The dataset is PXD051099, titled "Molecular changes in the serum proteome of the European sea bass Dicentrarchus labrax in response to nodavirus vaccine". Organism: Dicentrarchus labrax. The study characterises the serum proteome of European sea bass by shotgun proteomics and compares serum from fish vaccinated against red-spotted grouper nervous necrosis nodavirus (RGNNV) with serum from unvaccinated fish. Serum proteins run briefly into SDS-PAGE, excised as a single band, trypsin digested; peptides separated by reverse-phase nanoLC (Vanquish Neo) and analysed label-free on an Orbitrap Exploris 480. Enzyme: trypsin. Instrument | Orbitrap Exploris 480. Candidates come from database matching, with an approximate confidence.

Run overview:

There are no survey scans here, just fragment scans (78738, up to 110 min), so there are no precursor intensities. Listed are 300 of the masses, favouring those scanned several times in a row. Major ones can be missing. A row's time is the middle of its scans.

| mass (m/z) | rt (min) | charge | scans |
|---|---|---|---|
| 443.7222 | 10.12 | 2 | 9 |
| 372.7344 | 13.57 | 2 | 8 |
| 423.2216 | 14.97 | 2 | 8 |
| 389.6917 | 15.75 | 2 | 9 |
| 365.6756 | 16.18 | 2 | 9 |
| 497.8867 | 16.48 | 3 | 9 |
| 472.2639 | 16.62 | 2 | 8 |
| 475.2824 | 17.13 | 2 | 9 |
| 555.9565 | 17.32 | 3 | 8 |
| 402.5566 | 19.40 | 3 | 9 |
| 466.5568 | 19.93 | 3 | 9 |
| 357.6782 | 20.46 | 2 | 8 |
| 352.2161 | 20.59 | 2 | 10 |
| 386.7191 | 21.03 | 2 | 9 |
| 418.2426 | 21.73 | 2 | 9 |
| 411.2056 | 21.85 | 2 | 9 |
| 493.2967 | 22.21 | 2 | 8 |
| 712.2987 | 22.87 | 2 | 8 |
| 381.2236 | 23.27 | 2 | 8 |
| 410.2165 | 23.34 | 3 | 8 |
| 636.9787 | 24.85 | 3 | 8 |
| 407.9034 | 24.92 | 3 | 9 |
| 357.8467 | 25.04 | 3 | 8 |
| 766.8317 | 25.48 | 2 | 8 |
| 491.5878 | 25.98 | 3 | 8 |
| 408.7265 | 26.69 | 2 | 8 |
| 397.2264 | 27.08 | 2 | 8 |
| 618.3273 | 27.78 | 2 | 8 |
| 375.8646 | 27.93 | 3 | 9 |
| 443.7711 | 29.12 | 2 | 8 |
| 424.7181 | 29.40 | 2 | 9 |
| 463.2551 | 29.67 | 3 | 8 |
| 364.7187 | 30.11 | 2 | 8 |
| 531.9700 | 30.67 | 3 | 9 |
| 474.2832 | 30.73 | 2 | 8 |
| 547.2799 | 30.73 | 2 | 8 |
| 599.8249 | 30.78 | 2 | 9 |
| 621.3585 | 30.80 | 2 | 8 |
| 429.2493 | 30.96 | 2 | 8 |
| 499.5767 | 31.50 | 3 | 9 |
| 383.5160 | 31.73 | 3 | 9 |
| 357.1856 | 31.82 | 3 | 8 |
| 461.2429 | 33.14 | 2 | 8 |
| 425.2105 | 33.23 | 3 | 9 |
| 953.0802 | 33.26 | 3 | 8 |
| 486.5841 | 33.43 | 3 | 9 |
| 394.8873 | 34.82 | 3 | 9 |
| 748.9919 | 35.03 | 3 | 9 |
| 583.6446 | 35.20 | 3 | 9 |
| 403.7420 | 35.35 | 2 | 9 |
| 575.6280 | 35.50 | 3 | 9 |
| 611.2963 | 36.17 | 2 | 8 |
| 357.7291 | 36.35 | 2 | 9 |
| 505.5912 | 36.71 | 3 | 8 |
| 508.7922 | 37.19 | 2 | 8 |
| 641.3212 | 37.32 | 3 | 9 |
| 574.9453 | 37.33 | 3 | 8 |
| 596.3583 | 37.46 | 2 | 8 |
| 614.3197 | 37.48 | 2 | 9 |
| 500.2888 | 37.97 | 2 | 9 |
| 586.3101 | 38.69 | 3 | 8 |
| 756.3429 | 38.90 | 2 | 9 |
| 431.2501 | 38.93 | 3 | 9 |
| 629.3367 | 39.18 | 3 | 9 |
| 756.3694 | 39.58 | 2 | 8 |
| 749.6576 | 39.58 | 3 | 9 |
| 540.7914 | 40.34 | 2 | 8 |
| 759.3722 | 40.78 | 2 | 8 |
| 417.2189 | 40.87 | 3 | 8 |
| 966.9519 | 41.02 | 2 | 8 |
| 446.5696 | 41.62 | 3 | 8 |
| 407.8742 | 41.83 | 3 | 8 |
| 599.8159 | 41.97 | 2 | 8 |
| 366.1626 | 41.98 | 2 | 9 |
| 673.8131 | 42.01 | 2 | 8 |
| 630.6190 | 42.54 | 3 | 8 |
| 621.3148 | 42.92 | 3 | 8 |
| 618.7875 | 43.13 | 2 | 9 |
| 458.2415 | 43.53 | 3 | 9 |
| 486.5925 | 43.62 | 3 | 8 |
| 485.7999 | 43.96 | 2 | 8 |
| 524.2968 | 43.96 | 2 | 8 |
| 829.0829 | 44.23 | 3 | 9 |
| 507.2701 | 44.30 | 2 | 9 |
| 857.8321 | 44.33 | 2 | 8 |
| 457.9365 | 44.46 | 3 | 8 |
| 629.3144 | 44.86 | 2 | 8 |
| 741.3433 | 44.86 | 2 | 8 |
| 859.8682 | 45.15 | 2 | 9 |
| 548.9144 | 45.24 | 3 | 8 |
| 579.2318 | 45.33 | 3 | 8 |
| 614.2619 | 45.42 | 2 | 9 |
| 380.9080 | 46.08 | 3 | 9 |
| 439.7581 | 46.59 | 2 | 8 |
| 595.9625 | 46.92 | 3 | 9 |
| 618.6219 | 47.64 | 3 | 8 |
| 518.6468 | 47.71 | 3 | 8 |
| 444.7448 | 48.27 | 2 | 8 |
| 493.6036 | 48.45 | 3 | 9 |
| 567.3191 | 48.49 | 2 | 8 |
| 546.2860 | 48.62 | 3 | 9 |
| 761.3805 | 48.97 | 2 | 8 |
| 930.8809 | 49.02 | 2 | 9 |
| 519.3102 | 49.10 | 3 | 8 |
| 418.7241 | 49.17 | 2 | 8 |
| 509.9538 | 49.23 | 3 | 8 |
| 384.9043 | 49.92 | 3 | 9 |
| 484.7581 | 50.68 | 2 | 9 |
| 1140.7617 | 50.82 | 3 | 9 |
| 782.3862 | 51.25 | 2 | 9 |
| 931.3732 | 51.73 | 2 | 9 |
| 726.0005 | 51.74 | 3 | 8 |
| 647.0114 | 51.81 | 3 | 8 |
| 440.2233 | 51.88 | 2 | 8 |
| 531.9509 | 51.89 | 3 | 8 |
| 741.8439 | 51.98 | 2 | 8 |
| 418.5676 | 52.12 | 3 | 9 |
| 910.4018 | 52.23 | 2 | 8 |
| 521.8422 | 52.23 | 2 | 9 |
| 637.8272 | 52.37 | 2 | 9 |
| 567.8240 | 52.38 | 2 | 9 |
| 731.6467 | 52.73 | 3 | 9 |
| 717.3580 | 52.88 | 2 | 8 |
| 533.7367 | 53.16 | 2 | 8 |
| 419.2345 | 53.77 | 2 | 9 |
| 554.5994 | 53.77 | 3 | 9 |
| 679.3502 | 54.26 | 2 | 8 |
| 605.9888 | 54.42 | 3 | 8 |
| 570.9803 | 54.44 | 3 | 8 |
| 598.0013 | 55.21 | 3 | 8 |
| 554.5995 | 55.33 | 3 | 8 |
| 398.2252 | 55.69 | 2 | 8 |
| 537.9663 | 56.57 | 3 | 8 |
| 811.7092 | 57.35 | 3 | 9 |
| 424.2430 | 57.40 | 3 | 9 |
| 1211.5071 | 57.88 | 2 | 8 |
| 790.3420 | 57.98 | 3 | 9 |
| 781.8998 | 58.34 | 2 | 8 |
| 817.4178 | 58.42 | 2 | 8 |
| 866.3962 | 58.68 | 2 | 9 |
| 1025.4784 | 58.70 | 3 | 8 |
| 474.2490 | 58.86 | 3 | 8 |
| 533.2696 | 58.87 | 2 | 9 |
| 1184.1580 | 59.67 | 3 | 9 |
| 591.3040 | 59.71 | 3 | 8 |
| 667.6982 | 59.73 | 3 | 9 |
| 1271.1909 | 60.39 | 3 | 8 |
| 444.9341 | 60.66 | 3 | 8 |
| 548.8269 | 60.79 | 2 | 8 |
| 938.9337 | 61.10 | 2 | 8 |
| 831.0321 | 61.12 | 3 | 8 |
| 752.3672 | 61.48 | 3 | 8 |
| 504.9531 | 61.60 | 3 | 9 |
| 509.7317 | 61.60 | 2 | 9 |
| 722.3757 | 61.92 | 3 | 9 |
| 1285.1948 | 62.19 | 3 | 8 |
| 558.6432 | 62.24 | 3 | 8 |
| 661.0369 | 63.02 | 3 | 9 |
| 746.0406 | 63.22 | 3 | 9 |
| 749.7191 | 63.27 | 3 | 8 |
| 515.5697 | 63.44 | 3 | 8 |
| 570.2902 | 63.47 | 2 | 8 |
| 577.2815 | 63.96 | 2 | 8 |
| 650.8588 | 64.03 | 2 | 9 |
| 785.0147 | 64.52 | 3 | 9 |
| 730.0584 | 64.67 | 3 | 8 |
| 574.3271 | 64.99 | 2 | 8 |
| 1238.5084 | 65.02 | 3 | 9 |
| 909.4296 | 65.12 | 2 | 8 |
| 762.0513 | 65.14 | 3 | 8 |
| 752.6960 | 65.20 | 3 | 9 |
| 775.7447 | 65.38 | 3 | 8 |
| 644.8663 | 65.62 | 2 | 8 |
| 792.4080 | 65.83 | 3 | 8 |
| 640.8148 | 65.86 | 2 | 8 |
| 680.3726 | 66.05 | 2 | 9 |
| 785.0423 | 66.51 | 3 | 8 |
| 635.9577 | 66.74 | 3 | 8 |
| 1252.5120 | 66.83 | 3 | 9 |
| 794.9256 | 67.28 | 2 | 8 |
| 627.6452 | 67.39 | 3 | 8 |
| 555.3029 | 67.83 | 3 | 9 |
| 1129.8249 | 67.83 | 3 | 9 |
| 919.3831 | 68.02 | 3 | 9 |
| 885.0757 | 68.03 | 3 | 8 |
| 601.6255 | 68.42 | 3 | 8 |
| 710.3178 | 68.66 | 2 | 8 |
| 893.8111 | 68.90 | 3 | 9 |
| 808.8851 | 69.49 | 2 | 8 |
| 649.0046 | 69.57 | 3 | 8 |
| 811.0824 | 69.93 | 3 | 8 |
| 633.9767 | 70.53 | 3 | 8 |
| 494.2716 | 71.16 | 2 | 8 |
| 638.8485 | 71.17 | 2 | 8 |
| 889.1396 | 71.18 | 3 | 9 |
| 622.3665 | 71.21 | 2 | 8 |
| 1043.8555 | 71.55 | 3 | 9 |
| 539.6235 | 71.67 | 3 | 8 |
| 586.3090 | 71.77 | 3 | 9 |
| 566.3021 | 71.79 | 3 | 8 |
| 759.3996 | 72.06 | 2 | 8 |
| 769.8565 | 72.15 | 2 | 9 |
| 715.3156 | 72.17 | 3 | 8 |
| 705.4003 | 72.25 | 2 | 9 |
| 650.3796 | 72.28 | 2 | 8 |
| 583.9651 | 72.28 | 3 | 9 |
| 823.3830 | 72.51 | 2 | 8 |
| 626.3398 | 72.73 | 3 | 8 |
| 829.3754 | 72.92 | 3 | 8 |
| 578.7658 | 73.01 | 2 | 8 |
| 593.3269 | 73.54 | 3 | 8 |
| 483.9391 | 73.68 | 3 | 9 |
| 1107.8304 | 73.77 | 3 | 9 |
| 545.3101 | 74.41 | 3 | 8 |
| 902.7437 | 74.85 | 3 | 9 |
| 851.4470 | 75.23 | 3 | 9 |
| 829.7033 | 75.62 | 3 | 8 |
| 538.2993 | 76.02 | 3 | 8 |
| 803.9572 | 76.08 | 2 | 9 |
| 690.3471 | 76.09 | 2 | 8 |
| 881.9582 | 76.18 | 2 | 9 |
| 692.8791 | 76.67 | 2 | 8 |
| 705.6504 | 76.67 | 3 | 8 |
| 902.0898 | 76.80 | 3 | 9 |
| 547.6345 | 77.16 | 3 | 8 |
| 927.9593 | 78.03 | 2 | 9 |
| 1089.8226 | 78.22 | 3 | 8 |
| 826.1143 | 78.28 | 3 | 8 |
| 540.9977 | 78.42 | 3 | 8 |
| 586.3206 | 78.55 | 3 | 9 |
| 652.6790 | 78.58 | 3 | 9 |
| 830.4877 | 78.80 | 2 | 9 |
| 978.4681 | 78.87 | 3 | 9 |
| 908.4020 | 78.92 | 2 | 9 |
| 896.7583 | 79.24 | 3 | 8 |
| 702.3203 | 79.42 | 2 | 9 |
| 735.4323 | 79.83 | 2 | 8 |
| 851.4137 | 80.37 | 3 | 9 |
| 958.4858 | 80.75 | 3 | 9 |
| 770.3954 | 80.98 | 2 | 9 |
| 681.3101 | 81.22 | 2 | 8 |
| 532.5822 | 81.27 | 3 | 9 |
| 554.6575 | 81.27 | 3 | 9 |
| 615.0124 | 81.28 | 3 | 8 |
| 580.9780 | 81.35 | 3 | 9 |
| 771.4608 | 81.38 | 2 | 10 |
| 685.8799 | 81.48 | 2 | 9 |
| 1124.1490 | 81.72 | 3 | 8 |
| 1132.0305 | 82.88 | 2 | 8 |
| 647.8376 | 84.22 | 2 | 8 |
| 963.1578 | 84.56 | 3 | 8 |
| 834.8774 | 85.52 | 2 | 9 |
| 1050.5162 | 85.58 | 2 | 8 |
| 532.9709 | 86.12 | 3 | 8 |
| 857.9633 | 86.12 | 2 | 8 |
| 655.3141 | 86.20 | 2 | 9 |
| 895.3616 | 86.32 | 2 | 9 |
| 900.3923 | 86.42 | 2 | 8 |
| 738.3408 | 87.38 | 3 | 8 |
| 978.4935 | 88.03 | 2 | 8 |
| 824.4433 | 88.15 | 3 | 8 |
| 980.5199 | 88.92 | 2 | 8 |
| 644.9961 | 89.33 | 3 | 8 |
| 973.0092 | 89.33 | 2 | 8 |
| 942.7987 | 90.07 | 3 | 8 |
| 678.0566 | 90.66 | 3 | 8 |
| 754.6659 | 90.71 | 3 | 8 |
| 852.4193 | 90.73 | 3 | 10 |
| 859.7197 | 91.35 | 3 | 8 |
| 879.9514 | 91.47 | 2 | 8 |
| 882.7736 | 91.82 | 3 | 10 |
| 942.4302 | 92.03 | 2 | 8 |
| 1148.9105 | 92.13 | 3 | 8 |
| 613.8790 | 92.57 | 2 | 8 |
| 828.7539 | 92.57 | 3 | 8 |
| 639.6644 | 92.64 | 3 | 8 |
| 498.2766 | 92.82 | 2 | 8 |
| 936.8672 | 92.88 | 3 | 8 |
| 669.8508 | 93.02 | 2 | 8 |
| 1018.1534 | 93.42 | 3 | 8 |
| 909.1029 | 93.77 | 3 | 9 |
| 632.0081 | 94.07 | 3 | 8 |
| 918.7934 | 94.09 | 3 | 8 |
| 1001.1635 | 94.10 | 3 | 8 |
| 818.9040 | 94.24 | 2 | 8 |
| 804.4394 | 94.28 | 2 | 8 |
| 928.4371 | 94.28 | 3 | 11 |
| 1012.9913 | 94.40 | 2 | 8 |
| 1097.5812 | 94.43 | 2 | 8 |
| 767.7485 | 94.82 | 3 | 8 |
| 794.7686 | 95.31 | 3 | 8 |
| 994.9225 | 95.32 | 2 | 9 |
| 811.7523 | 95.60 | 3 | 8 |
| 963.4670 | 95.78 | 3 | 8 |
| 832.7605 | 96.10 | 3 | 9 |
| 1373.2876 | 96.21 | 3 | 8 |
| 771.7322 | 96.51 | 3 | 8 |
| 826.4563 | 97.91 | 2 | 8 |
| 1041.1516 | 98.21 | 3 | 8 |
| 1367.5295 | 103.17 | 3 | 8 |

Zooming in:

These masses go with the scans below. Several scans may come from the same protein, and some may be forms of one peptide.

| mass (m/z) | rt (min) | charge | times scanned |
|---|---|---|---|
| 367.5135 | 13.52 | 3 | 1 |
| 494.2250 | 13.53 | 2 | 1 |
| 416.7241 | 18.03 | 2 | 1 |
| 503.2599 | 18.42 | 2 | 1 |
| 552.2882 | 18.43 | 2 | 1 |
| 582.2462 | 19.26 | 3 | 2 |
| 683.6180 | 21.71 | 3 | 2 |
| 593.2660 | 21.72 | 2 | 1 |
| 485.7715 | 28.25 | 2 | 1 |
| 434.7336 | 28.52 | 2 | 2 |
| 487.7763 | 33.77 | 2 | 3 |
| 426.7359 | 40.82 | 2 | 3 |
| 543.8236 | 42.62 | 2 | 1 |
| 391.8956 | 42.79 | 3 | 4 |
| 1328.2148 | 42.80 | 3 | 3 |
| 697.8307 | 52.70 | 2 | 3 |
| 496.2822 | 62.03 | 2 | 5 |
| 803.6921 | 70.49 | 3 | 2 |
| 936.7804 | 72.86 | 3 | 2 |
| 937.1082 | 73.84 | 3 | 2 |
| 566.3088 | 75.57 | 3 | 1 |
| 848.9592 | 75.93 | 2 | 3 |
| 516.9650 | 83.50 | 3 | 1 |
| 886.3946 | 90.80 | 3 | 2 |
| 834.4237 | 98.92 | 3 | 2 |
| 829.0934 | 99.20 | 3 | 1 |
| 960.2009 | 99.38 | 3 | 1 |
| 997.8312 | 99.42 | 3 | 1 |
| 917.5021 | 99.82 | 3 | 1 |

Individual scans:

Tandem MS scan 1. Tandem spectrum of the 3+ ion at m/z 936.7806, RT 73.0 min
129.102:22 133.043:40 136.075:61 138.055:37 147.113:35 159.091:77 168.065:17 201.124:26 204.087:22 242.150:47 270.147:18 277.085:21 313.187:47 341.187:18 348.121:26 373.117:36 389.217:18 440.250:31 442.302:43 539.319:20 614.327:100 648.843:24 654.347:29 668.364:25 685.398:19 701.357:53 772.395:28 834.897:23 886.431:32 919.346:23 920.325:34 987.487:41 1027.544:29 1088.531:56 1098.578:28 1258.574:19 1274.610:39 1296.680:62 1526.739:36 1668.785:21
Best match: LQALATEAENGC(+57.02)YLWTTNASPQNQK
Posterior probability: 99%
Other candidates: n/a
From: Complement C4B (Chido/Rodgers blood group) (LOC127366977, A0A8C4ES51)
Annotated peaks: 129.102 -> y1-H2O, 133.043 -> imm. C(cam), 136.075 -> imm. Y, 147.113 -> y1, 159.091 -> imm. W, 242.150 -> b2, 313.187 -> b3, 389.217 -> y3, 614.327 -> y5, 701.357 -> y6, 772.395 -> y7, 886.431 -> y8, 987.487 -> y9, 1088.531 -> y10, 1258.574 -> b12, 1274.610 -> y11
Probably mixed in: EVPATAVVDVC(+57.02)PDC(+57.02)PTADNLNEPVVK (3+), giving 442.302 -> y4, 668.364 -> b7, 1027.544 -> y9, 1098.578 -> y10, 1296.680 -> y12, 1668.785 -> y15

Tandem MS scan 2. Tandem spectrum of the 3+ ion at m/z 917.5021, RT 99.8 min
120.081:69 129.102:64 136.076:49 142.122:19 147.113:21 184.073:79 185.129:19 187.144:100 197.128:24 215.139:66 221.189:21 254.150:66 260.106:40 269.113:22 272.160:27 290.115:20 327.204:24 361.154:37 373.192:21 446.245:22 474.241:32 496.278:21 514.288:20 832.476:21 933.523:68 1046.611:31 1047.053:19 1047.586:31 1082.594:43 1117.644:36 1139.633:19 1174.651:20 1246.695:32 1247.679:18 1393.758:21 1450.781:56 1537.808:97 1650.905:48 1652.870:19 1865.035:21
Best match: LTGMAIADITLLSGFEALTTDLDKLK
Posterior probability: 99%
Other candidates: n/a
From: Complement C4B (Chido/Rodgers blood group) (LOC127366977, A0A8C4ES51)
Annotated peaks: 120.081 -> imm. F, 129.102 -> y1-H2O, 147.113 -> y1, 185.129 -> int(AI), 187.144 -> a2, 197.128 -> b2-H2O, 215.139 -> b2, 254.150 -> b3-H2O, 260.106 -> int(GMA), 272.160 -> b3, 290.115 -> int(TGM), 361.154 -> int(TGMA), 373.192 -> int(GMAI), 446.245 -> a5, 474.241 -> b5, 832.476 -> y7, 933.523 -> y8, 1046.611 -> y9, 1082.594 -> y20(2+), 1117.644 -> y10, 1174.651 -> y22(2+), 1246.695 -> y11, 1393.758 -> y12, 1450.781 -> y13, 1537.808 -> y14, 1650.905 -> y15, 1865.035 -> y17

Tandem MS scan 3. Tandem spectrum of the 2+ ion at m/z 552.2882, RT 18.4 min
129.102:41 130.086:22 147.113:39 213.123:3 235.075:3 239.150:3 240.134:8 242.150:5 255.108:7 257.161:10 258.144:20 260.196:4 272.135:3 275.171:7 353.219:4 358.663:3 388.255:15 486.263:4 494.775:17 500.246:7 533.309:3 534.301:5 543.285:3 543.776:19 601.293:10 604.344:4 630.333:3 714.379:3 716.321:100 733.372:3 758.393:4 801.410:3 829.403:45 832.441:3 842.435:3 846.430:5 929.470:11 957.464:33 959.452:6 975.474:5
Best match: DRVETDLQK
Posterior probability: 99%
Other candidates: n/a
From: Complement C4B (Chido/Rodgers blood group) (LOC127366977, A0A8C4ES51)
Annotated peaks: 129.102 -> y1-H2O, 130.086 -> y1-NH3, 147.113 -> y1, 242.150 -> int(LQ), 255.108 -> b2-NH3, 257.161 -> y2-H2O, 258.144 -> y2-NH3, 272.135 -> b2, 275.171 -> y2, 358.663 -> b6(2+), 388.255 -> y3, 486.263 -> int(RVET), 494.775 -> y8(2+), 500.246 -> b4, 543.285 -> precursor-H2O(2+), 543.776 -> precursor-NH3(2+), 601.293 -> b5, 716.321 -> b6, 733.372 -> y6, 801.410 -> a7, 829.403 -> b7, 832.441 -> y7, 929.470 -> a8, 957.464 -> b8

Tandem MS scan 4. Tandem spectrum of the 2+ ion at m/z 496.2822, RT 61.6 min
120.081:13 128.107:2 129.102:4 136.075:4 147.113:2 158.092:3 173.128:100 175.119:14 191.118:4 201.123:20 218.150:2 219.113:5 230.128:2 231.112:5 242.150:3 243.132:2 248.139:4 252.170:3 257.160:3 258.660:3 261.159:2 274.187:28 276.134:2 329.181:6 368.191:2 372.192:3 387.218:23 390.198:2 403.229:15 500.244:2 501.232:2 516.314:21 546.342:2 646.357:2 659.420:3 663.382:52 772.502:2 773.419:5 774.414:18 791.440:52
Best match: SLQFLEVR
Posterior probability: 99%
Other candidates: n/a
From: Complement C4B (Chido/Rodgers blood group) (LOC127366977, A0A8C4ES51)
Annotated peaks: 120.081 -> imm. F, 158.092 -> y1-NH3, 173.128 -> a2, 175.119 -> y1, 201.123 -> b2, 242.150 -> int(LQ), 243.132 -> int(LE), 248.139 -> int(QF-CO), 257.160 -> y2-NH3, 258.660 -> y4(2+), 261.159 -> int(FL), 274.187 -> y2, 276.134 -> int(QF), 329.181 -> b3, 387.218 -> y6-H2O(2+), 403.229 -> y3, 516.314 -> y4, 646.357 -> y5-NH3, 663.382 -> y5, 774.414 -> y6-NH3, 791.440 -> y6

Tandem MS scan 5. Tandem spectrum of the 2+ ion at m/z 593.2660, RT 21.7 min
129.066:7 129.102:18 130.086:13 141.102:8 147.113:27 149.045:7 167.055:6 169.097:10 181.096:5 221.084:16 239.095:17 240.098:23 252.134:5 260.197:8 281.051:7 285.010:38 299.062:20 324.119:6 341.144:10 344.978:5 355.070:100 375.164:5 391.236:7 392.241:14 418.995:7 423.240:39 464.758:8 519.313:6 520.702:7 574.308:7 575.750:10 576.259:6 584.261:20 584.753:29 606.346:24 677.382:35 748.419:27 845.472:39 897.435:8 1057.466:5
Best match: QC(+57.02)AERPC(+57.02)HK
Posterior probability: 80%
Other candidates: n/a
From: Complement C4B (Chido/Rodgers blood group) (LOC127366977, A0A8C4ES51), if the peptide is right
Annotated peaks: 129.102 -> y1-H2O, 130.086 -> y1-NH3, 147.113 -> y1, 584.261 -> precursor-H2O(2+), 584.753 -> precursor-NH3(2+), 897.435 -> y7, 1057.466 -> y8

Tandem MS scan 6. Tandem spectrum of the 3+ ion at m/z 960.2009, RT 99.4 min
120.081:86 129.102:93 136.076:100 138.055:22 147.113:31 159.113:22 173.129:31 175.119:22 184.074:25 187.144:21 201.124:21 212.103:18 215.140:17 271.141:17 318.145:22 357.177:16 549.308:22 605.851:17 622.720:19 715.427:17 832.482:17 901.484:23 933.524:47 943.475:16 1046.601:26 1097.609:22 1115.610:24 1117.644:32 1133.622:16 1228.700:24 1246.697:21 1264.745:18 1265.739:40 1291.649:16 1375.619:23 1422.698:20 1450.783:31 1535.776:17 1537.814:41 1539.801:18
Relative to scan 2, this peptide measures about 128.10 Da heavier. Shared peaks include that scan's y1, y7, y8, y9, y10, y11, y13 and y14.
Best match: KLTGMAIADITLLSGFEALTTDLDKLK
Posterior probability: 90%
Other candidates: n/a
From: Complement C4B (Chido/Rodgers blood group) (LOC127366977, A0A8C4ES51)
Annotated peaks: 120.081 -> imm. F, 129.102 -> y1-H2O, 147.113 -> y1, 173.129 -> int(LS-CO), 187.144 -> int(LT-CO), 201.124 -> int(LS), 215.140 -> int(LT), 549.308 -> b11-H2O(2+), 605.851 -> b12-H2O(2+), 715.427 -> b7, 832.482 -> y7, 901.484 -> b9, 933.524 -> y8, 1046.601 -> y9, 1097.609 -> b11-H2O, 1115.610 -> b11, 1117.644 -> y10, 1228.700 -> b12, 1246.697 -> y11, 1450.783 -> y13, 1537.814 -> y14

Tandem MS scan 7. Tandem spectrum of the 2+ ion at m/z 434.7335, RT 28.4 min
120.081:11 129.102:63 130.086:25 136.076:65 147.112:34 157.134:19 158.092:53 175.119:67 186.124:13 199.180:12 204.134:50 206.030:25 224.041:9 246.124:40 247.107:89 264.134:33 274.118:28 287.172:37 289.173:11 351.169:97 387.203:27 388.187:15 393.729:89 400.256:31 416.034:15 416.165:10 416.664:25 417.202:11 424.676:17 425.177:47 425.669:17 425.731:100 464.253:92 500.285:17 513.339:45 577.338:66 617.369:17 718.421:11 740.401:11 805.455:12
Best match: QYLIM(+15.99)GK
Posterior probability: 99%
Other candidates: n/a
From: Complement C4B (Chido/Rodgers blood group) (LOC127366977, A0A8C4ES51)
Annotated peaks: 129.102 -> y1-H2O, 130.086 -> y1-NH3, 136.076 -> imm. Y, 147.112 -> y1, 186.124 -> y2-H2O, 204.134 -> y2, 264.134 -> a2, 274.118 -> b2-H2O, 287.172 -> y3-CH4SO, 289.173 -> y5(2+), 351.169 -> y3, 387.203 -> b3-H2O, 388.187 -> b3-NH3, 400.256 -> y4-CH4SO, 425.731 -> precursor-H2O(2+), 464.253 -> y4, 500.285 -> b4-H2O, 513.339 -> y5-CH4SO, 577.338 -> y5, 740.401 -> y6

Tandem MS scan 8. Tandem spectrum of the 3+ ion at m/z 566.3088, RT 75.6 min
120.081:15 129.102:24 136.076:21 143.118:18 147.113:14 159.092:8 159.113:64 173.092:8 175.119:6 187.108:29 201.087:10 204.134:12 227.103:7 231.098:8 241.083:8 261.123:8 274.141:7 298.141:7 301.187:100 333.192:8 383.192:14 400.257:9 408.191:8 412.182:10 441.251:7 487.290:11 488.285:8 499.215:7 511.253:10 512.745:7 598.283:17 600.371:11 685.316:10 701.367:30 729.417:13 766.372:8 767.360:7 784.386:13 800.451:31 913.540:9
Best match: SVSPEANVIAELSVPGK
Posterior probability: 99%
Other candidates: n/a
From: Complement C4B (Chido/Rodgers blood group) (LOC127366977, A0A8C4ES51)
Annotated peaks: 129.102 -> y1-H2O, 147.113 -> y1, 159.113 -> a2, 173.092 -> int(EA-CO), 187.108 -> b2, 201.087 -> int(EA), 204.134 -> y2, 227.103 -> int(PE), 274.141 -> b3, 298.141 -> int(PEA), 301.187 -> y3, 400.257 -> y4, 412.182 -> int(PEAN), 487.290 -> y5, 511.253 -> int(PEANV), 600.371 -> y6, 685.316 -> b7, 729.417 -> y7, 766.372 -> b8-H2O, 767.360 -> b8-NH3, 784.386 -> b8, 800.451 -> y8, 913.540 -> y9

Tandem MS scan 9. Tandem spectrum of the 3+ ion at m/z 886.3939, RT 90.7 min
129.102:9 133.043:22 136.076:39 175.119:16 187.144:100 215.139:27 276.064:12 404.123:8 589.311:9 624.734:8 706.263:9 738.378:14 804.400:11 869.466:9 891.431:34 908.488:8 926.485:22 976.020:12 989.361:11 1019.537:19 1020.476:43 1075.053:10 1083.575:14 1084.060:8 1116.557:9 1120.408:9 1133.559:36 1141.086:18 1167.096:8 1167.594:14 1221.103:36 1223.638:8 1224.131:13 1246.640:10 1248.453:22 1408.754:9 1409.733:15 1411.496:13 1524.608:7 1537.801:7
Best match: DGSTTDSHGMMQYLLESNTWVER
Posterior probability: 90%
Other candidates: n/a
From: Complement C4B (Chido/Rodgers blood group) (LOC127366977, A0A8C4ES51)
Annotated peaks: 136.076 -> imm. Y, 175.119 -> y1, 589.311 -> y4, 624.734 -> b12(2+), 706.263 -> b13(2+), 804.400 -> y6, 891.431 -> y7, 989.361 -> b10, 1020.476 -> y8, 1120.408 -> b11, 1133.559 -> y9, 1246.640 -> y10, 1248.453 -> b12, 1524.608 -> b14

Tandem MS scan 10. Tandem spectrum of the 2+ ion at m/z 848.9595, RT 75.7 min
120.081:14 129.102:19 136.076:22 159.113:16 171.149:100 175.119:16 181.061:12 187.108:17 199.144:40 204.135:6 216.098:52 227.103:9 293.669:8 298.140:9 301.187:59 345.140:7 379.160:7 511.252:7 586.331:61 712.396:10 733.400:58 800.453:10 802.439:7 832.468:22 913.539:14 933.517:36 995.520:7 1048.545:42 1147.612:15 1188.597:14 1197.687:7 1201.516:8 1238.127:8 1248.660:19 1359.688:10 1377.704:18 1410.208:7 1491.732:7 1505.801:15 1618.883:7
The same neutral mass as scan 8, at another charge and at about the same time. The peaks in common include that scan's b2, y2, y3, y8 and y9.
Best match: SVSPEANVIAELSVPGK
Posterior probability: 90%
Other candidates: n/a
From: Complement C4B (Chido/Rodgers blood group) (LOC127366977, A0A8C4ES51)
Annotated peaks: 129.102 -> y1-H2O, 159.113 -> a2, 187.108 -> b2, 204.135 -> y2, 301.187 -> y3, 712.396 -> y14(2+), 800.453 -> y8, 913.539 -> y9, 1197.687 -> y12

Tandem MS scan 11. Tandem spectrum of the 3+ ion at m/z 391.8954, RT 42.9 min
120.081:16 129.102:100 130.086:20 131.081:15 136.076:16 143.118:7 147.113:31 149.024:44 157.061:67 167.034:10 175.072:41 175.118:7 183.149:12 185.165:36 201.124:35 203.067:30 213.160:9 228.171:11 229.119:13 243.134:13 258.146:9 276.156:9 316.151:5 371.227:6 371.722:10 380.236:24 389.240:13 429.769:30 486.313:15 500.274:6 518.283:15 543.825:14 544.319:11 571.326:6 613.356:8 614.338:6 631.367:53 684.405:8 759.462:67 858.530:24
Best match: SDIVKLELEK
Posterior probability: 99%
Other candidates: n/a
From: Complement C4B (Chido/Rodgers blood group) (LOC127366977, A0A8C4ES51)
Annotated peaks: 129.102 -> y1-H2O, 130.086 -> y1-NH3, 147.113 -> y1, 175.072 -> a2, 185.165 -> int(IV-CO), 201.124 -> int(DI-CO), 203.067 -> b2, 213.160 -> int(IV), 228.171 -> int(VK), 229.119 -> int(DI), 243.134 -> int(LE), 258.146 -> y2-H2O, 276.156 -> y2, 316.151 -> b3, 371.227 -> y3-H2O, 371.722 -> y6-NH3(2+), 380.236 -> y6(2+), 389.240 -> y3, 429.769 -> y7(2+), 486.313 -> y8(2+), 500.274 -> y4-H2O, 518.283 -> y4, 543.825 -> y9(2+), 613.356 -> y5-H2O, 614.338 -> y5-NH3, 631.367 -> y5, 759.462 -> y6, 858.530 -> y7

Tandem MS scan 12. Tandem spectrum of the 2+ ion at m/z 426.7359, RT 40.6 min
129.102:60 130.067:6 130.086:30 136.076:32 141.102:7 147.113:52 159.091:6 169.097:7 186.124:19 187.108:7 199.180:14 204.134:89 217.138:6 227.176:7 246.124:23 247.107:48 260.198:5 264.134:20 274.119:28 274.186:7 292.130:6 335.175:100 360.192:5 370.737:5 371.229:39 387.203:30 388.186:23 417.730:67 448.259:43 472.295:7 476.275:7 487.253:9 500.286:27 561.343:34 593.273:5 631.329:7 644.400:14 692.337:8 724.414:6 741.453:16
Compared with scan 7, the neutral mass is about 16.00 Da lighter. Recurring here: that scan's y1 and y2. Shifted by that mass: scan 7's y3 to 335.175, y4 to 448.259, y5 to 561.343.
Best match: QYLIMGK
Posterior probability: 99%
Other candidates: n/a
From: Complement C4B (Chido/Rodgers blood group) (LOC127366977, A0A8C4ES51)
Annotated peaks: 129.102 -> y1-H2O, 130.086 -> y1-NH3, 136.076 -> imm. Y, 147.113 -> y1, 186.124 -> y2-H2O, 187.108 -> y2-NH3, 199.180 -> int(LI-CO), 204.134 -> y2, 227.176 -> int(LI), 264.134 -> a2, 274.119 -> b2-H2O, 292.130 -> b2, 335.175 -> y3, 387.203 -> b3-H2O, 388.186 -> b3-NH3, 417.730 -> precursor-H2O(2+), 448.259 -> y4, 500.286 -> b4-H2O, 561.343 -> y5, 631.329 -> b5-H2O

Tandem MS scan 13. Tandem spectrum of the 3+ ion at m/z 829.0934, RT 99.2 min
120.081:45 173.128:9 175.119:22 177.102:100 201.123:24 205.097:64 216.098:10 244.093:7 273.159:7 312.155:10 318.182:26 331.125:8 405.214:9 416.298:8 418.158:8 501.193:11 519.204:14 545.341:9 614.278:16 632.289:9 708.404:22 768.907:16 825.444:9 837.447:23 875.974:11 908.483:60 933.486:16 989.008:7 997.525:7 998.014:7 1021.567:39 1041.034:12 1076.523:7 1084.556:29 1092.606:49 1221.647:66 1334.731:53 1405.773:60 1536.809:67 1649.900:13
Best match: GFISSQDTIMALEALAEYELKR
Posterior probability: 99%
Other candidates: n/a
From: Complement C4B (Chido/Rodgers blood group) (LOC127366977, A0A8C4ES51)
Annotated peaks: 120.081 -> imm. F, 173.128 -> int(IS-CO), 175.119 -> y1, 177.102 -> a2, 201.123 -> int(IS), 205.097 -> b2, 216.098 -> int(SQ), 244.093 -> int(QD), 318.182 -> b3, 331.125 -> int(SQD), 405.214 -> b4, 416.298 -> y3, 418.158 -> int(SSQD), 545.341 -> y4, 708.404 -> y5, 768.907 -> y13(2+), 825.444 -> y14(2+), 837.447 -> y6, 875.974 -> y15(2+), 908.483 -> y7, 933.486 -> y16(2+), 989.008 -> y17-NH3(2+), 997.525 -> y17(2+), 1021.567 -> y8, 1041.034 -> y18(2+), 1084.556 -> y19(2+), 1092.606 -> y9, 1221.647 -> y10, 1334.731 -> y11, 1405.773 -> y12, 1536.809 -> y13, 1649.900 -> y14

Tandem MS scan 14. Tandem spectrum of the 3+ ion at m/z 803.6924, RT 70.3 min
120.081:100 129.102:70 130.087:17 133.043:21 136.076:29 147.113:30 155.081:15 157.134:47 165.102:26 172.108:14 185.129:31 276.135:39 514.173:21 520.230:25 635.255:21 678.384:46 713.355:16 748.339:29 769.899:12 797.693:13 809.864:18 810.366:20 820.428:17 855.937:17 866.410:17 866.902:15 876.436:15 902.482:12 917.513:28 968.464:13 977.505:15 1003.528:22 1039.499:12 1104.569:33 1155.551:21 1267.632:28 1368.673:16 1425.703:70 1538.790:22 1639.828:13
Best match: QAC(+57.02)NGFLSFTDEYKIDGC(+57.02)RQ
Posterior probability: 90%
Other candidates: n/a
From: Complement C4B (Chido/Rodgers blood group) (LOC127366977, A0A8C4ES51)
Annotated peaks: 120.081 -> imm. F, 133.043 -> imm. C(cam), 136.076 -> imm. Y, 172.108 -> a2, 514.173 -> b5-NH3, 520.230 -> y4, 635.255 -> y5, 748.339 -> y6, 797.693 -> precursor-H2O(3+), 809.864 -> y13(2+), 810.366 -> y13(2+) M+1, 866.410 -> y14(2+), 876.436 -> y7, 1039.499 -> y8

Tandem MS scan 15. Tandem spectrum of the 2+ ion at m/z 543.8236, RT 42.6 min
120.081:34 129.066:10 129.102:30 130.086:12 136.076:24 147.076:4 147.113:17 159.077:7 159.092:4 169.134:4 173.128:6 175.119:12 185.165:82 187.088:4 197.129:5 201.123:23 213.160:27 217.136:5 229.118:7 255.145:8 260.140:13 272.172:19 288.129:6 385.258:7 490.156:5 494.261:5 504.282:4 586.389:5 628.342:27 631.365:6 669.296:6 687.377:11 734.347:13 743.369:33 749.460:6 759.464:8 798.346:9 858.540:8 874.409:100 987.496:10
Compared with scan 11, this peptide measures about 87.03 Da lighter. Recurring here: that scan's y1, y5, y6 and y7. Shifted by that mass: scan 11's b3 to 229.118 (b2 here).
Best match: DIVKLELEK
Posterior probability: 85%
Other candidates: n/a
From: Complement C4B (Chido/Rodgers blood group) (LOC127366977, A0A8C4ES51)
Annotated peaks: 129.102 -> y1-H2O, 130.086 -> y1-NH3, 147.113 -> y1, 201.123 -> a2, 229.118 -> b2, 631.365 -> y5, 759.464 -> y6, 858.540 -> y7

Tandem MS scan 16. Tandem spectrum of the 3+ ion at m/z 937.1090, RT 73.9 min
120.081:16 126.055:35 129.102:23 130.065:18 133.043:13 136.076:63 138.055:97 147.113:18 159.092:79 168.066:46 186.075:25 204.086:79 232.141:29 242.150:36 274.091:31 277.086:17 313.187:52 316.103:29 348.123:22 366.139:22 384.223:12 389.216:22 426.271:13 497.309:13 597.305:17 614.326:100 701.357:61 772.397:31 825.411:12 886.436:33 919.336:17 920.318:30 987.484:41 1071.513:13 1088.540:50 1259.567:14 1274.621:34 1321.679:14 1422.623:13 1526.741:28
Against scan 1, the neutral mass is about 0.99 Da heavier. The peaks in common include that scan's y3, y5, y6, y7, y8, y9, y10 and y11. Shifted by that mass: scan 1's b12 to 1259.567.
Best match: LQALATEAEN(+0.98)GC(+57.02)YLWTTNASPQNQK
Posterior probability: 90%
Other candidates: n/a
From: Complement C4B (Chido/Rodgers blood group) (LOC127366977, A0A8C4ES51)
Annotated peaks: 129.102 -> y1-H2O, 133.043 -> imm. C(cam), 136.076 -> imm. Y, 147.113 -> y1, 159.092 -> imm. W, 242.150 -> b2, 313.187 -> b3, 384.223 -> int(QALA), 389.216 -> y3, 426.271 -> b4, 497.309 -> b5, 597.305 -> y5-NH3, 614.326 -> y5, 701.357 -> y6, 772.397 -> y7, 886.436 -> y8, 987.484 -> y9, 1071.513 -> y10-NH3, 1088.540 -> y10, 1259.567 -> b12, 1274.621 -> y11, 1422.623 -> b13

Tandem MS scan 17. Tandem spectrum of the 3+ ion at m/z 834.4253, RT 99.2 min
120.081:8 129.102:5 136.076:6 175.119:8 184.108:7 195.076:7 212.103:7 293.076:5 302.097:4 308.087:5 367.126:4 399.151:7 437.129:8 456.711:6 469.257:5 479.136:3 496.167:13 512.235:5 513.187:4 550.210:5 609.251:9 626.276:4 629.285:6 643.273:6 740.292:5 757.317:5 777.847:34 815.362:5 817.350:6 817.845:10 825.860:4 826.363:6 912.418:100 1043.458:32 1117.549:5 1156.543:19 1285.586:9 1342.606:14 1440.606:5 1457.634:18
Best match: GFISSQDTIM(+15.99)ALEALAEYELKR
Posterior probability: 60%
Other candidates: n/a
From: Complement C4B (Chido/Rodgers blood group) (LOC127366977, A0A8C4ES51), if the peptide is right
Annotated peaks: 120.081 -> imm. F, 136.076 -> imm. Y, 175.119 -> y1
Probably mixed in: NPDGELMPWC(+57.02)FFR (2+), giving 212.103 -> b2, 469.257 -> y3, 626.276 -> b6, 629.285 -> y4, 757.317 -> b7, 815.362 -> y5, 912.418 -> y6, 1043.458 -> y7, 1156.543 -> y8, 1285.586 -> y9, 1342.606 -> y10, 1457.634 -> y11

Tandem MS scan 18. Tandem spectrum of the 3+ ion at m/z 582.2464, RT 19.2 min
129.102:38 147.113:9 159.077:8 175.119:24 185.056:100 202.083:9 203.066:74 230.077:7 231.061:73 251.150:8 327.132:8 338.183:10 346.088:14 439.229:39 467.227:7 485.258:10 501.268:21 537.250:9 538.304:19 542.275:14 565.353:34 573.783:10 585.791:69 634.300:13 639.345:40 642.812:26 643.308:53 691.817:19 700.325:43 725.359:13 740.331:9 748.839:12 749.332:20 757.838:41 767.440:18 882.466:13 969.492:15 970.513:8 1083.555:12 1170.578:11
Best match: DDDN(+0.98)NSNSDKTVTYR
Posterior probability: 65%
Other candidates: DDDNN(+0.98)SNSDKTVTYR - 35%
From: Complement C4B (Chido/Rodgers blood group) (LOC127366977, A0A8C4ES51)
Annotated peaks, taking the likeliest candidate: 175.119 -> y1, 202.083 -> int(NS), 203.066 -> a2, 230.077 -> int(N(+0.98)N), 231.061 -> b2, 338.183 -> y2, 346.088 -> b3, 439.229 -> y3, 485.258 -> y8(2+), 538.304 -> y4, 542.275 -> y9(2+), 585.791 -> y10(2+), 634.300 -> y11-NH3(2+), 639.345 -> y5, 642.812 -> y11(2+), 691.817 -> y12-NH3(2+), 700.325 -> y12(2+), 748.839 -> y13-H2O(2+), 749.332 -> y13-NH3(2+), 757.838 -> y13(2+), 767.440 -> y6, 882.466 -> y7, 969.492 -> y8, 1170.578 -> y10

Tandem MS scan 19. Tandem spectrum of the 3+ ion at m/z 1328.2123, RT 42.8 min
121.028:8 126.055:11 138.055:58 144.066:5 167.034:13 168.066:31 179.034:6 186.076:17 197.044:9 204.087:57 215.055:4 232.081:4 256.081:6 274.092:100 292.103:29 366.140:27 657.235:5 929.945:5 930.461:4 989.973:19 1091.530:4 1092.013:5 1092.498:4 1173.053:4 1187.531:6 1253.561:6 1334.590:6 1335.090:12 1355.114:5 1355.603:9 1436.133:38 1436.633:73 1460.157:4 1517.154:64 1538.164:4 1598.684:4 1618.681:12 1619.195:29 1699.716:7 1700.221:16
Best match: unassigned

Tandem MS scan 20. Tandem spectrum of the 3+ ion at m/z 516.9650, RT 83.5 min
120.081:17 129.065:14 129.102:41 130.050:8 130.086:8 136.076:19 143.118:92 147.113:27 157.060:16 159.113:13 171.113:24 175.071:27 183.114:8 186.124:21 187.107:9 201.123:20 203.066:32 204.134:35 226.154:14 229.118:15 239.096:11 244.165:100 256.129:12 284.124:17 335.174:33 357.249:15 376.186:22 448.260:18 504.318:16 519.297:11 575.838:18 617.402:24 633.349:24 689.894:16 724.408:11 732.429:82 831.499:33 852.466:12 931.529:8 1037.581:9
Relative to scan 12, this peptide measures about 696.42 Da heavier. The peaks in common include scan 12's y1, y2, y3 and y4.
Best match: GLLDLGKQYLIMGK
Posterior probability: 99%
Other candidates: n/a
From: Complement C4B (Chido/Rodgers blood group) (LOC127366977, A0A8C4ES51)
Annotated peaks: 129.102 -> y1-H2O, 130.086 -> y1-NH3, 136.076 -> imm. Y, 143.118 -> a2, 147.113 -> y1, 171.113 -> b2, 186.124 -> y2-H2O, 187.107 -> y2-NH3, 204.134 -> y2, 335.174 -> y3, 448.260 -> y4, 519.297 -> y9(2+), 575.838 -> y10(2+), 633.349 -> y11(2+), 689.894 -> y12(2+), 724.408 -> y6, 852.466 -> y7, 1037.581 -> y9

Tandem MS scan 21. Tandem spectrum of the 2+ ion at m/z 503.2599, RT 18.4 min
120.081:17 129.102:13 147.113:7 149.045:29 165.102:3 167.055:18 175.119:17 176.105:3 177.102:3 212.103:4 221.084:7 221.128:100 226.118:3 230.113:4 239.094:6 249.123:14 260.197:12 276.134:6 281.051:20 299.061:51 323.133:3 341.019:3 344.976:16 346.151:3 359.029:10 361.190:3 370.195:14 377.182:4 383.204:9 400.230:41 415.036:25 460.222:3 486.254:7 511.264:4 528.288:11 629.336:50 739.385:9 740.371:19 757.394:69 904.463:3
Best match: TFQTQPQR
Posterior probability: 99%
Other candidates: n/a
From: Complement C4B (Chido/Rodgers blood group) (LOC127366977, A0A8C4ES51)
Annotated peaks: 120.081 -> imm. F, 175.119 -> y1, 212.103 -> int(QT-H2O), 221.128 -> a2, 226.118 -> int(QP), 230.113 -> int(QT), 249.123 -> b2, 276.134 -> int(FQ), 370.195 -> y6-H2O(2+), 377.182 -> b3, 383.204 -> y3-NH3, 400.230 -> y3, 460.222 -> b4-H2O, 511.264 -> y4-NH3, 528.288 -> y4, 629.336 -> y5, 739.385 -> y6-H2O, 740.371 -> y6-NH3, 757.394 -> y6, 904.463 -> y7

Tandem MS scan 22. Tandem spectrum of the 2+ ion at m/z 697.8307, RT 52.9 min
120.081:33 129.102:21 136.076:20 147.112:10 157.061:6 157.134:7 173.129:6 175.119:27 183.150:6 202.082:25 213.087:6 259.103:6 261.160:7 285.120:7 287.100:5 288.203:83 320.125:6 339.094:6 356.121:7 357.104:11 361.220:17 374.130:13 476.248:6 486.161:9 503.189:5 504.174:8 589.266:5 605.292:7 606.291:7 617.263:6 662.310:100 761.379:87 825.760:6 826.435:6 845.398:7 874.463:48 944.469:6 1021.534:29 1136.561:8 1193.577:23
Best match: SNGDFLVGEDSVR
Posterior probability: 99%
Other candidates: n/a
From: Complement C4B (Chido/Rodgers blood group) (LOC127366977, A0A8C4ES51)
Annotated peaks: 120.081 -> imm. F, 175.119 -> y1, 202.082 -> b2, 259.103 -> b3, 261.160 -> int(FL), 287.100 -> int(NGD), 320.125 -> int(GDF), 356.121 -> b4-H2O, 357.104 -> b4-NH3, 361.220 -> y3, 374.130 -> b4, 476.248 -> y4, 503.189 -> b5-H2O, 504.174 -> b5-NH3, 605.292 -> y5, 617.263 -> b6-NH3, 662.310 -> y6, 761.379 -> y7, 874.463 -> y8, 1021.534 -> y9, 1136.561 -> y10, 1193.577 -> y11

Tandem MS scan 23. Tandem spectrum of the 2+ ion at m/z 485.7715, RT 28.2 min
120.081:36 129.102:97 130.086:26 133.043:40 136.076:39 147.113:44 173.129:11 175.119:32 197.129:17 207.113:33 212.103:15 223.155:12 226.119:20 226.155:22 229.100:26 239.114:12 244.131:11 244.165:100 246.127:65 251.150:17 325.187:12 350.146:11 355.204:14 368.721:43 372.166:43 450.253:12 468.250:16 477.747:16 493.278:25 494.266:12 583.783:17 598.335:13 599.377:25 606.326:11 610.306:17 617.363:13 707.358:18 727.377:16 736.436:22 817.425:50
Best match: AYHLLEPK
Posterior probability: 99%
Other candidates: n/a
From: Complement C4B (Chido/Rodgers blood group) (LOC127366977, A0A8C4ES51)
Annotated peaks: 129.102 -> y1-H2O, 130.086 -> y1-NH3, 136.076 -> imm. Y, 147.113 -> y1, 207.113 -> a2, 226.155 -> y2-H2O, 244.165 -> y2, 368.721 -> y6(2+), 372.166 -> b3, 450.253 -> y7(2+), 493.278 -> int(HLLE), 598.335 -> b5, 599.377 -> y5, 727.377 -> b6, 736.436 -> y6

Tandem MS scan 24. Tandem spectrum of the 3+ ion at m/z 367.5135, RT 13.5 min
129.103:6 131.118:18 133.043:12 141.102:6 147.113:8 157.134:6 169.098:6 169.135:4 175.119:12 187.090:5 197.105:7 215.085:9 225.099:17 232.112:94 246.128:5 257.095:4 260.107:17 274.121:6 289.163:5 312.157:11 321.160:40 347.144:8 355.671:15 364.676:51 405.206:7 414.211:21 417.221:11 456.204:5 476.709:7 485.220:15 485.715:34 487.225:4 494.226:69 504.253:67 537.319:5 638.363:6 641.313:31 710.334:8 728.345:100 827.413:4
Best match: IC(+57.02)VSHSQNR
Posterior probability: 99%
Other candidates: n/a
From: Complement C4B (Chido/Rodgers blood group) (LOC127366977, A0A8C4ES51)
Annotated peaks: 133.043 -> imm. C(cam), 175.119 -> y1, 197.105 -> int(SH-CO), 225.099 -> int(SH), 232.112 -> int(C(+57.02)V-CO), 246.128 -> a2, 260.107 -> int(C(+57.02)V), 274.121 -> b2, 289.163 -> y2, 312.157 -> y5-H2O(2+), 321.160 -> y5(2+), 355.671 -> y6-H2O(2+), 364.676 -> y6(2+), 405.206 -> y7-H2O(2+), 414.211 -> y7(2+), 417.221 -> y3, 485.220 -> y8-H2O(2+), 485.715 -> y8-NH3(2+), 487.225 -> y4-NH3, 494.226 -> y8(2+), 504.253 -> y4, 641.313 -> y5, 710.334 -> y6-H2O, 728.345 -> y6, 827.413 -> y7

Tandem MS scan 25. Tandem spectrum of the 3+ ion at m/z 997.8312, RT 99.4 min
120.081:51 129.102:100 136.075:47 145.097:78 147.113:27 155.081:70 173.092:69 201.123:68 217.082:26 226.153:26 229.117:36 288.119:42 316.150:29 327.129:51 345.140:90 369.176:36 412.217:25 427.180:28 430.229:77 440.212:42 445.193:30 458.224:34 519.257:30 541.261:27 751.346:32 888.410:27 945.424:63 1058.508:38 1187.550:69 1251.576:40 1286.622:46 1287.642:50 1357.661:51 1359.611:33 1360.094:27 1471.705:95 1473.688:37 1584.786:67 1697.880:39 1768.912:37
Best match: TADGITVETTAYALLNAVELGHTMWADK
Posterior probability: 99%
Other candidates: n/a
From: Complement C4B (Chido/Rodgers blood group) (LOC127366977, A0A8C4ES51)
Annotated peaks: 129.102 -> y1-H2O, 136.075 -> imm. Y, 145.097 -> a2, 147.113 -> y1, 155.081 -> b2-H2O, 173.092 -> b2, 201.123 -> int(TV), 229.117 -> int(VE), 288.119 -> b3, 316.150 -> y3-NH3, 327.129 -> b4-H2O, 345.140 -> b4, 430.229 -> a5, 440.212 -> b5-H2O, 458.224 -> b5, 519.257 -> y4, 541.261 -> b6-H2O, 751.346 -> y6, 888.410 -> y7, 945.424 -> y8, 1058.508 -> y9, 1187.550 -> y10, 1286.622 -> y11, 1357.661 -> y12, 1471.705 -> y13, 1584.786 -> y14, 1697.880 -> y15, 1768.912 -> y16

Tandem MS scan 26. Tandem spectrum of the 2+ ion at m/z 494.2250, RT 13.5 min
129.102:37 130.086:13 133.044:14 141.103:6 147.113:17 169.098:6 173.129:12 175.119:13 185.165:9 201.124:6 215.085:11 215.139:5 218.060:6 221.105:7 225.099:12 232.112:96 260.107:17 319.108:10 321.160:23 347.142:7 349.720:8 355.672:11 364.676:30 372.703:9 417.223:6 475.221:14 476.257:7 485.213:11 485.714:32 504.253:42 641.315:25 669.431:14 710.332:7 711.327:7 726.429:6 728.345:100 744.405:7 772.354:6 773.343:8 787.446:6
Relative to scan 24, the neutral mass is about 113.08 Da lighter. The peaks in common include scan 24's y1, y3, y4, y5, y5(2+), y6 and y6(2+).
Best match: C(+57.02)VSHSQNR
Posterior probability: 99%
Other candidates: n/a
From: Complement C4B (Chido/Rodgers blood group) (LOC127366977, A0A8C4ES51)
Annotated peaks: 133.044 -> a1, 175.119 -> y1, 225.099 -> int(SH), 232.112 -> a2, 260.107 -> b2, 321.160 -> y5(2+), 347.142 -> b3, 355.672 -> y6-H2O(2+), 364.676 -> y6(2+), 417.223 -> y3, 485.714 -> precursor-NH3(2+), 504.253 -> y4, 641.315 -> y5, 710.332 -> y6-H2O, 728.345 -> y6

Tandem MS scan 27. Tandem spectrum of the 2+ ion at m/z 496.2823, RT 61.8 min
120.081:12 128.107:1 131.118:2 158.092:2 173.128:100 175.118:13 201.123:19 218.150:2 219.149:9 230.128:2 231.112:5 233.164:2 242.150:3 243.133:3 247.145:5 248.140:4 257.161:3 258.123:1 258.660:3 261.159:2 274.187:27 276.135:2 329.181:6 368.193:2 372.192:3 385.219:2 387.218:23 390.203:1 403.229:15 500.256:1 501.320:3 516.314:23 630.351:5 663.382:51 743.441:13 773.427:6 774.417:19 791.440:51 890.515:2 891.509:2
Same precursor as scan 4 and at about the same time. Recurring here: scan 4's b3, y1, y2, y3, y4, y4(2+), y5 and y6.
Best match: SLQFLEVR
Posterior probability: 99%
Other candidates: n/a
From: Complement C4B (Chido/Rodgers blood group) (LOC127366977, A0A8C4ES51)
Annotated peaks: 120.081 -> imm. F, 158.092 -> y1-NH3, 173.128 -> a2, 175.118 -> y1, 201.123 -> b2, 233.164 -> int(FL-CO), 242.150 -> int(LQ), 243.133 -> int(LE), 248.140 -> int(QF-CO), 257.161 -> y2-NH3, 258.660 -> y4(2+), 261.159 -> int(FL), 274.187 -> y2, 276.135 -> int(QF), 329.181 -> b3, 372.192 -> int(FLE-H2O), 385.219 -> y3-H2O, 387.218 -> y6-H2O(2+), 390.203 -> int(FLE), 403.229 -> y3, 516.314 -> y4, 663.382 -> y5, 773.427 -> y6-H2O, 774.417 -> y6-NH3, 791.440 -> y6

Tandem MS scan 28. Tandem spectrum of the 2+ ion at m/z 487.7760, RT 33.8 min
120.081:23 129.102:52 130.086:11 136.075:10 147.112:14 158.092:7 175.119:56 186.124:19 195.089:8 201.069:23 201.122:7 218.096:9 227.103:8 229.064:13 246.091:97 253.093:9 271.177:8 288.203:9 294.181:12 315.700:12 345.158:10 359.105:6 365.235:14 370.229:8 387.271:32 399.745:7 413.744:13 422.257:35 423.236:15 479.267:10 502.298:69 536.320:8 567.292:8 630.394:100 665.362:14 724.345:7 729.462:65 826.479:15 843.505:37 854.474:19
Best match: MNVKDVLR
Posterior probability: 99%
Other candidates: n/a
From: Complement C4B (Chido/Rodgers blood group) (LOC127366977, A0A8C4ES51)
Annotated peaks: 158.092 -> y1-NH3, 175.119 -> y1, 218.096 -> a2, 229.064 -> b2-NH3, 246.091 -> b2, 271.177 -> y2-NH3, 288.203 -> y2, 315.700 -> y5(2+), 345.158 -> b3, 365.235 -> y6(2+), 387.271 -> y3, 413.744 -> y7-NH3(2+), 422.257 -> y7(2+), 479.267 -> precursor-NH3(2+), 502.298 -> y4, 630.394 -> y5, 729.462 -> y6, 826.479 -> y7-NH3, 843.505 -> y7
Probably mixed in: ISHTQPEEITFR (3+), giving 201.122 -> b2, 423.236 -> y3, 536.320 -> y4, 567.292 -> b5, 665.362 -> y5

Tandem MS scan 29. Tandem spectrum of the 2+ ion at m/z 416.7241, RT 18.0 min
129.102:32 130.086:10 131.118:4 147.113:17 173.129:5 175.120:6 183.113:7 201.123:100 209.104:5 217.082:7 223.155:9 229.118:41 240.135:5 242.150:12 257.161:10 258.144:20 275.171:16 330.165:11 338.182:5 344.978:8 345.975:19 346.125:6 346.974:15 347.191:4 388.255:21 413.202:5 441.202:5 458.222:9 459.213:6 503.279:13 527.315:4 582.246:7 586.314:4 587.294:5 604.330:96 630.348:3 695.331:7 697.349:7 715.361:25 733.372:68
Against scan 3, the neutral mass is about 271.13 Da lighter. Shared peaks include scan 3's y1, y2, y3 and y6. Shifted by that mass: that scan's b4 to 229.118 (b2 here), b5 to 330.165 (b3 here).
Best match: VETDLQK
Posterior probability: 99%
Other candidates: n/a
From: Complement C4B (Chido/Rodgers blood group) (LOC127366977, A0A8C4ES51)
Annotated peaks: 129.102 -> y1-H2O, 130.086 -> y1-NH3, 147.113 -> y1, 201.123 -> a2, 217.082 -> int(TD), 229.118 -> b2, 242.150 -> int(LQ), 257.161 -> y2-H2O, 258.144 -> y2-NH3, 275.171 -> y2, 330.165 -> b3, 346.125 -> int(ETD), 388.255 -> y3, 458.222 -> int(TDLQ), 503.279 -> y4, 586.314 -> y5-H2O, 604.330 -> y5, 715.361 -> y6-H2O, 733.372 -> y6

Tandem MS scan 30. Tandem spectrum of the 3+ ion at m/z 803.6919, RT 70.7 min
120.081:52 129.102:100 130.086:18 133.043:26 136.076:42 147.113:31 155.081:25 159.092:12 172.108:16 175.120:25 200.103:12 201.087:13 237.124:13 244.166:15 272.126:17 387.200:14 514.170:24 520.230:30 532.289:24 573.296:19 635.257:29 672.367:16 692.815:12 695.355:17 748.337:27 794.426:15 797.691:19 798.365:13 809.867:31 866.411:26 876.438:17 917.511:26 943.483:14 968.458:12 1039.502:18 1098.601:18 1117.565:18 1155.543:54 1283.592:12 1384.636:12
Same precursor as scan 14 and at about the same time. Shared peaks include scan 14's y4, y5, y6, y7, y8, y13(2+) and y14(2+).
Best match: QAC(+57.02)NGFLSFTDEYKIDGC(+57.02)RQ
Posterior probability: 99%
Other candidates: n/a
From: Complement C4B (Chido/Rodgers blood group) (LOC127366977, A0A8C4ES51)
Annotated peaks: 120.081 -> imm. F, 133.043 -> imm. C(cam), 136.076 -> imm. Y, 172.108 -> a2, 200.103 -> b2, 514.170 -> b5-NH3, 520.230 -> y4, 635.257 -> y5, 692.815 -> y11(2+), 748.337 -> y6, 797.691 -> precursor-H2O(3+), 809.867 -> y13(2+), 866.411 -> y14(2+), 876.438 -> y7, 968.458 -> y16(2+), 1039.502 -> y8, 1283.592 -> y10, 1384.636 -> y11

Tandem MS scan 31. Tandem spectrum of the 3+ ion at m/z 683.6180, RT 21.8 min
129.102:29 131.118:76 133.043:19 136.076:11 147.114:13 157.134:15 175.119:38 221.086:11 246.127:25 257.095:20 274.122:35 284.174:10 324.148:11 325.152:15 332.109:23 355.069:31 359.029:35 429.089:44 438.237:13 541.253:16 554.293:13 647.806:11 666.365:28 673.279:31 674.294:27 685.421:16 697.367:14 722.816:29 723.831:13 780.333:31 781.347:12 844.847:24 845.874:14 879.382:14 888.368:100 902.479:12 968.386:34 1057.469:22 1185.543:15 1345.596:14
Best match: LC(+57.02)SEDVC(+57.02)QC(+57.02)AERPC(+57.02)HK
Posterior probability: 99%
Other candidates: n/a
From: Complement C4B (Chido/Rodgers blood group) (LOC127366977, A0A8C4ES51)
Annotated peaks: 129.102 -> y1-H2O, 133.043 -> imm. C(cam), 147.114 -> y1, 246.127 -> a2, 274.122 -> b2, 284.174 -> y2, 332.109 -> int(SED), 541.253 -> y4, 673.279 -> y10(2+), 697.367 -> y5, 722.816 -> y11(2+), 780.333 -> y12(2+), 844.847 -> y13(2+), 888.368 -> y14(2+), 968.386 -> y15(2+), 1057.469 -> y8, 1185.543 -> y9

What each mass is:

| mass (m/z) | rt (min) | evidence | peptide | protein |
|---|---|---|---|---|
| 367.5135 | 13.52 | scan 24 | IC(+57.02)VSHSQNR | Complement C4B (Chido/Rodgers blood group) (A0A8C4ES51) |
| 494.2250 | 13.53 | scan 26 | C(+57.02)VSHSQNR | Complement C4B (Chido/Rodgers blood group) (A0A8C4ES51) |
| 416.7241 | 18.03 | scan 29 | VETDLQK | Complement C4B (Chido/Rodgers blood group) (A0A8C4ES51) |
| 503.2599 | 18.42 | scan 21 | TFQTQPQR | Complement C4B (Chido/Rodgers blood group) (A0A8C4ES51) |
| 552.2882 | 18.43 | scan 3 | DRVETDLQK | Complement C4B (Chido/Rodgers blood group) (A0A8C4ES51) |
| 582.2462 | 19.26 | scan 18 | DDDN(+0.98)NSNSDKTVTYR (site uncertain) | Complement C4B (Chido/Rodgers blood group) (A0A8C4ES51) |
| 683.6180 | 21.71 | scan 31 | LC(+57.02)SEDVC(+57.02)QC(+57.02)AERPC(+57.02)HK | Complement C4B (Chido/Rodgers blood group) (A0A8C4ES51) |
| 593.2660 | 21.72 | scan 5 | QC(+57.02)AERPC(+57.02)HK (uncertain) | Complement C4B (Chido/Rodgers blood group) (A0A8C4ES51), if the peptide is right |
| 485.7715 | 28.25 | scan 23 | AYHLLEPK | Complement C4B (Chido/Rodgers blood group) (A0A8C4ES51) |
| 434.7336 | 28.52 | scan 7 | QYLIM(+15.99)GK | Complement C4B (Chido/Rodgers blood group) (A0A8C4ES51) |
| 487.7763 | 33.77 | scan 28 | MNVKDVLR | Complement C4B (Chido/Rodgers blood group) (A0A8C4ES51) |
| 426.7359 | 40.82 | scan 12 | QYLIMGK | Complement C4B (Chido/Rodgers blood group) (A0A8C4ES51) |
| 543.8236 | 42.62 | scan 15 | DIVKLELEK | Complement C4B (Chido/Rodgers blood group) (A0A8C4ES51) |
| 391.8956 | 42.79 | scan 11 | SDIVKLELEK | Complement C4B (Chido/Rodgers blood group) (A0A8C4ES51) |
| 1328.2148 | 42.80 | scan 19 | unknown | - |
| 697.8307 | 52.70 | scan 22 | SNGDFLVGEDSVR | Complement C4B (Chido/Rodgers blood group) (A0A8C4ES51) |
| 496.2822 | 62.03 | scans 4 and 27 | SLQFLEVR | Complement C4B (Chido/Rodgers blood group) (A0A8C4ES51) |
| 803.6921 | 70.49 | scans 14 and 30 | QAC(+57.02)NGFLSFTDEYKIDGC(+57.02)RQ | Complement C4B (Chido/Rodgers blood group) (A0A8C4ES51) |
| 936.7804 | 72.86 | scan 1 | LQALATEAENGC(+57.02)YLWTTNASPQNQK | Complement C4B (Chido/Rodgers blood group) (A0A8C4ES51) |
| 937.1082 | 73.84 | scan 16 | LQALATEAEN(+0.98)GC(+57.02)YLWTTNASPQNQK | Complement C4B (Chido/Rodgers blood group) (A0A8C4ES51) |
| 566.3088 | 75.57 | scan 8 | SVSPEANVIAELSVPGK | Complement C4B (Chido/Rodgers blood group) (A0A8C4ES51) |
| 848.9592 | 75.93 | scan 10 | SVSPEANVIAELSVPGK | Complement C4B (Chido/Rodgers blood group) (A0A8C4ES51) |
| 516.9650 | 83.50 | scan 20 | GLLDLGKQYLIMGK | Complement C4B (Chido/Rodgers blood group) (A0A8C4ES51) |
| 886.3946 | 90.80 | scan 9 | DGSTTDSHGMMQYLLESNTWVER | Complement C4B (Chido/Rodgers blood group) (A0A8C4ES51) |
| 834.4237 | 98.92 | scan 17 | GFISSQDTIM(+15.99)ALEALAEYELKR (uncertain) | Complement C4B (Chido/Rodgers blood group) (A0A8C4ES51), if the peptide is right |
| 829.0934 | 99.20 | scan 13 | GFISSQDTIMALEALAEYELKR | Complement C4B (Chido/Rodgers blood group) (A0A8C4ES51) |
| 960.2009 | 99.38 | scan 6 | KLTGMAIADITLLSGFEALTTDLDKLK | Complement C4B (Chido/Rodgers blood group) (A0A8C4ES51) |
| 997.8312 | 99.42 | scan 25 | TADGITVETTAYALLNAVELGHTMWADK | Complement C4B (Chido/Rodgers blood group) (A0A8C4ES51) |
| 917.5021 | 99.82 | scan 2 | LTGMAIADITLLSGFEALTTDLDKLK | Complement C4B (Chido/Rodgers blood group) (A0A8C4ES51) |

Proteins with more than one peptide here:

- Scans 1, 2, 3, 4, 6, 7, 8, 9, 10, 11, 12, 13, 14, 15, 16, 18, 20, 21, 22, 23, 24, 25, 26, 27, 28, 29, 30 and 31: 23 peptides of Complement C4B (Chido/Rodgers blood group) (LOC127366977, A0A8C4ES51). These scans cover residues 1146-1153, 1204-1256, 1270-1318, 1321-1329, 1352-1359, 1418-1468, 1545-1560, 1564-1571, 1609-1629, 1639-1675 and 1689-1708 of its 1708 residues. Scans 5 and 17 may belong here too.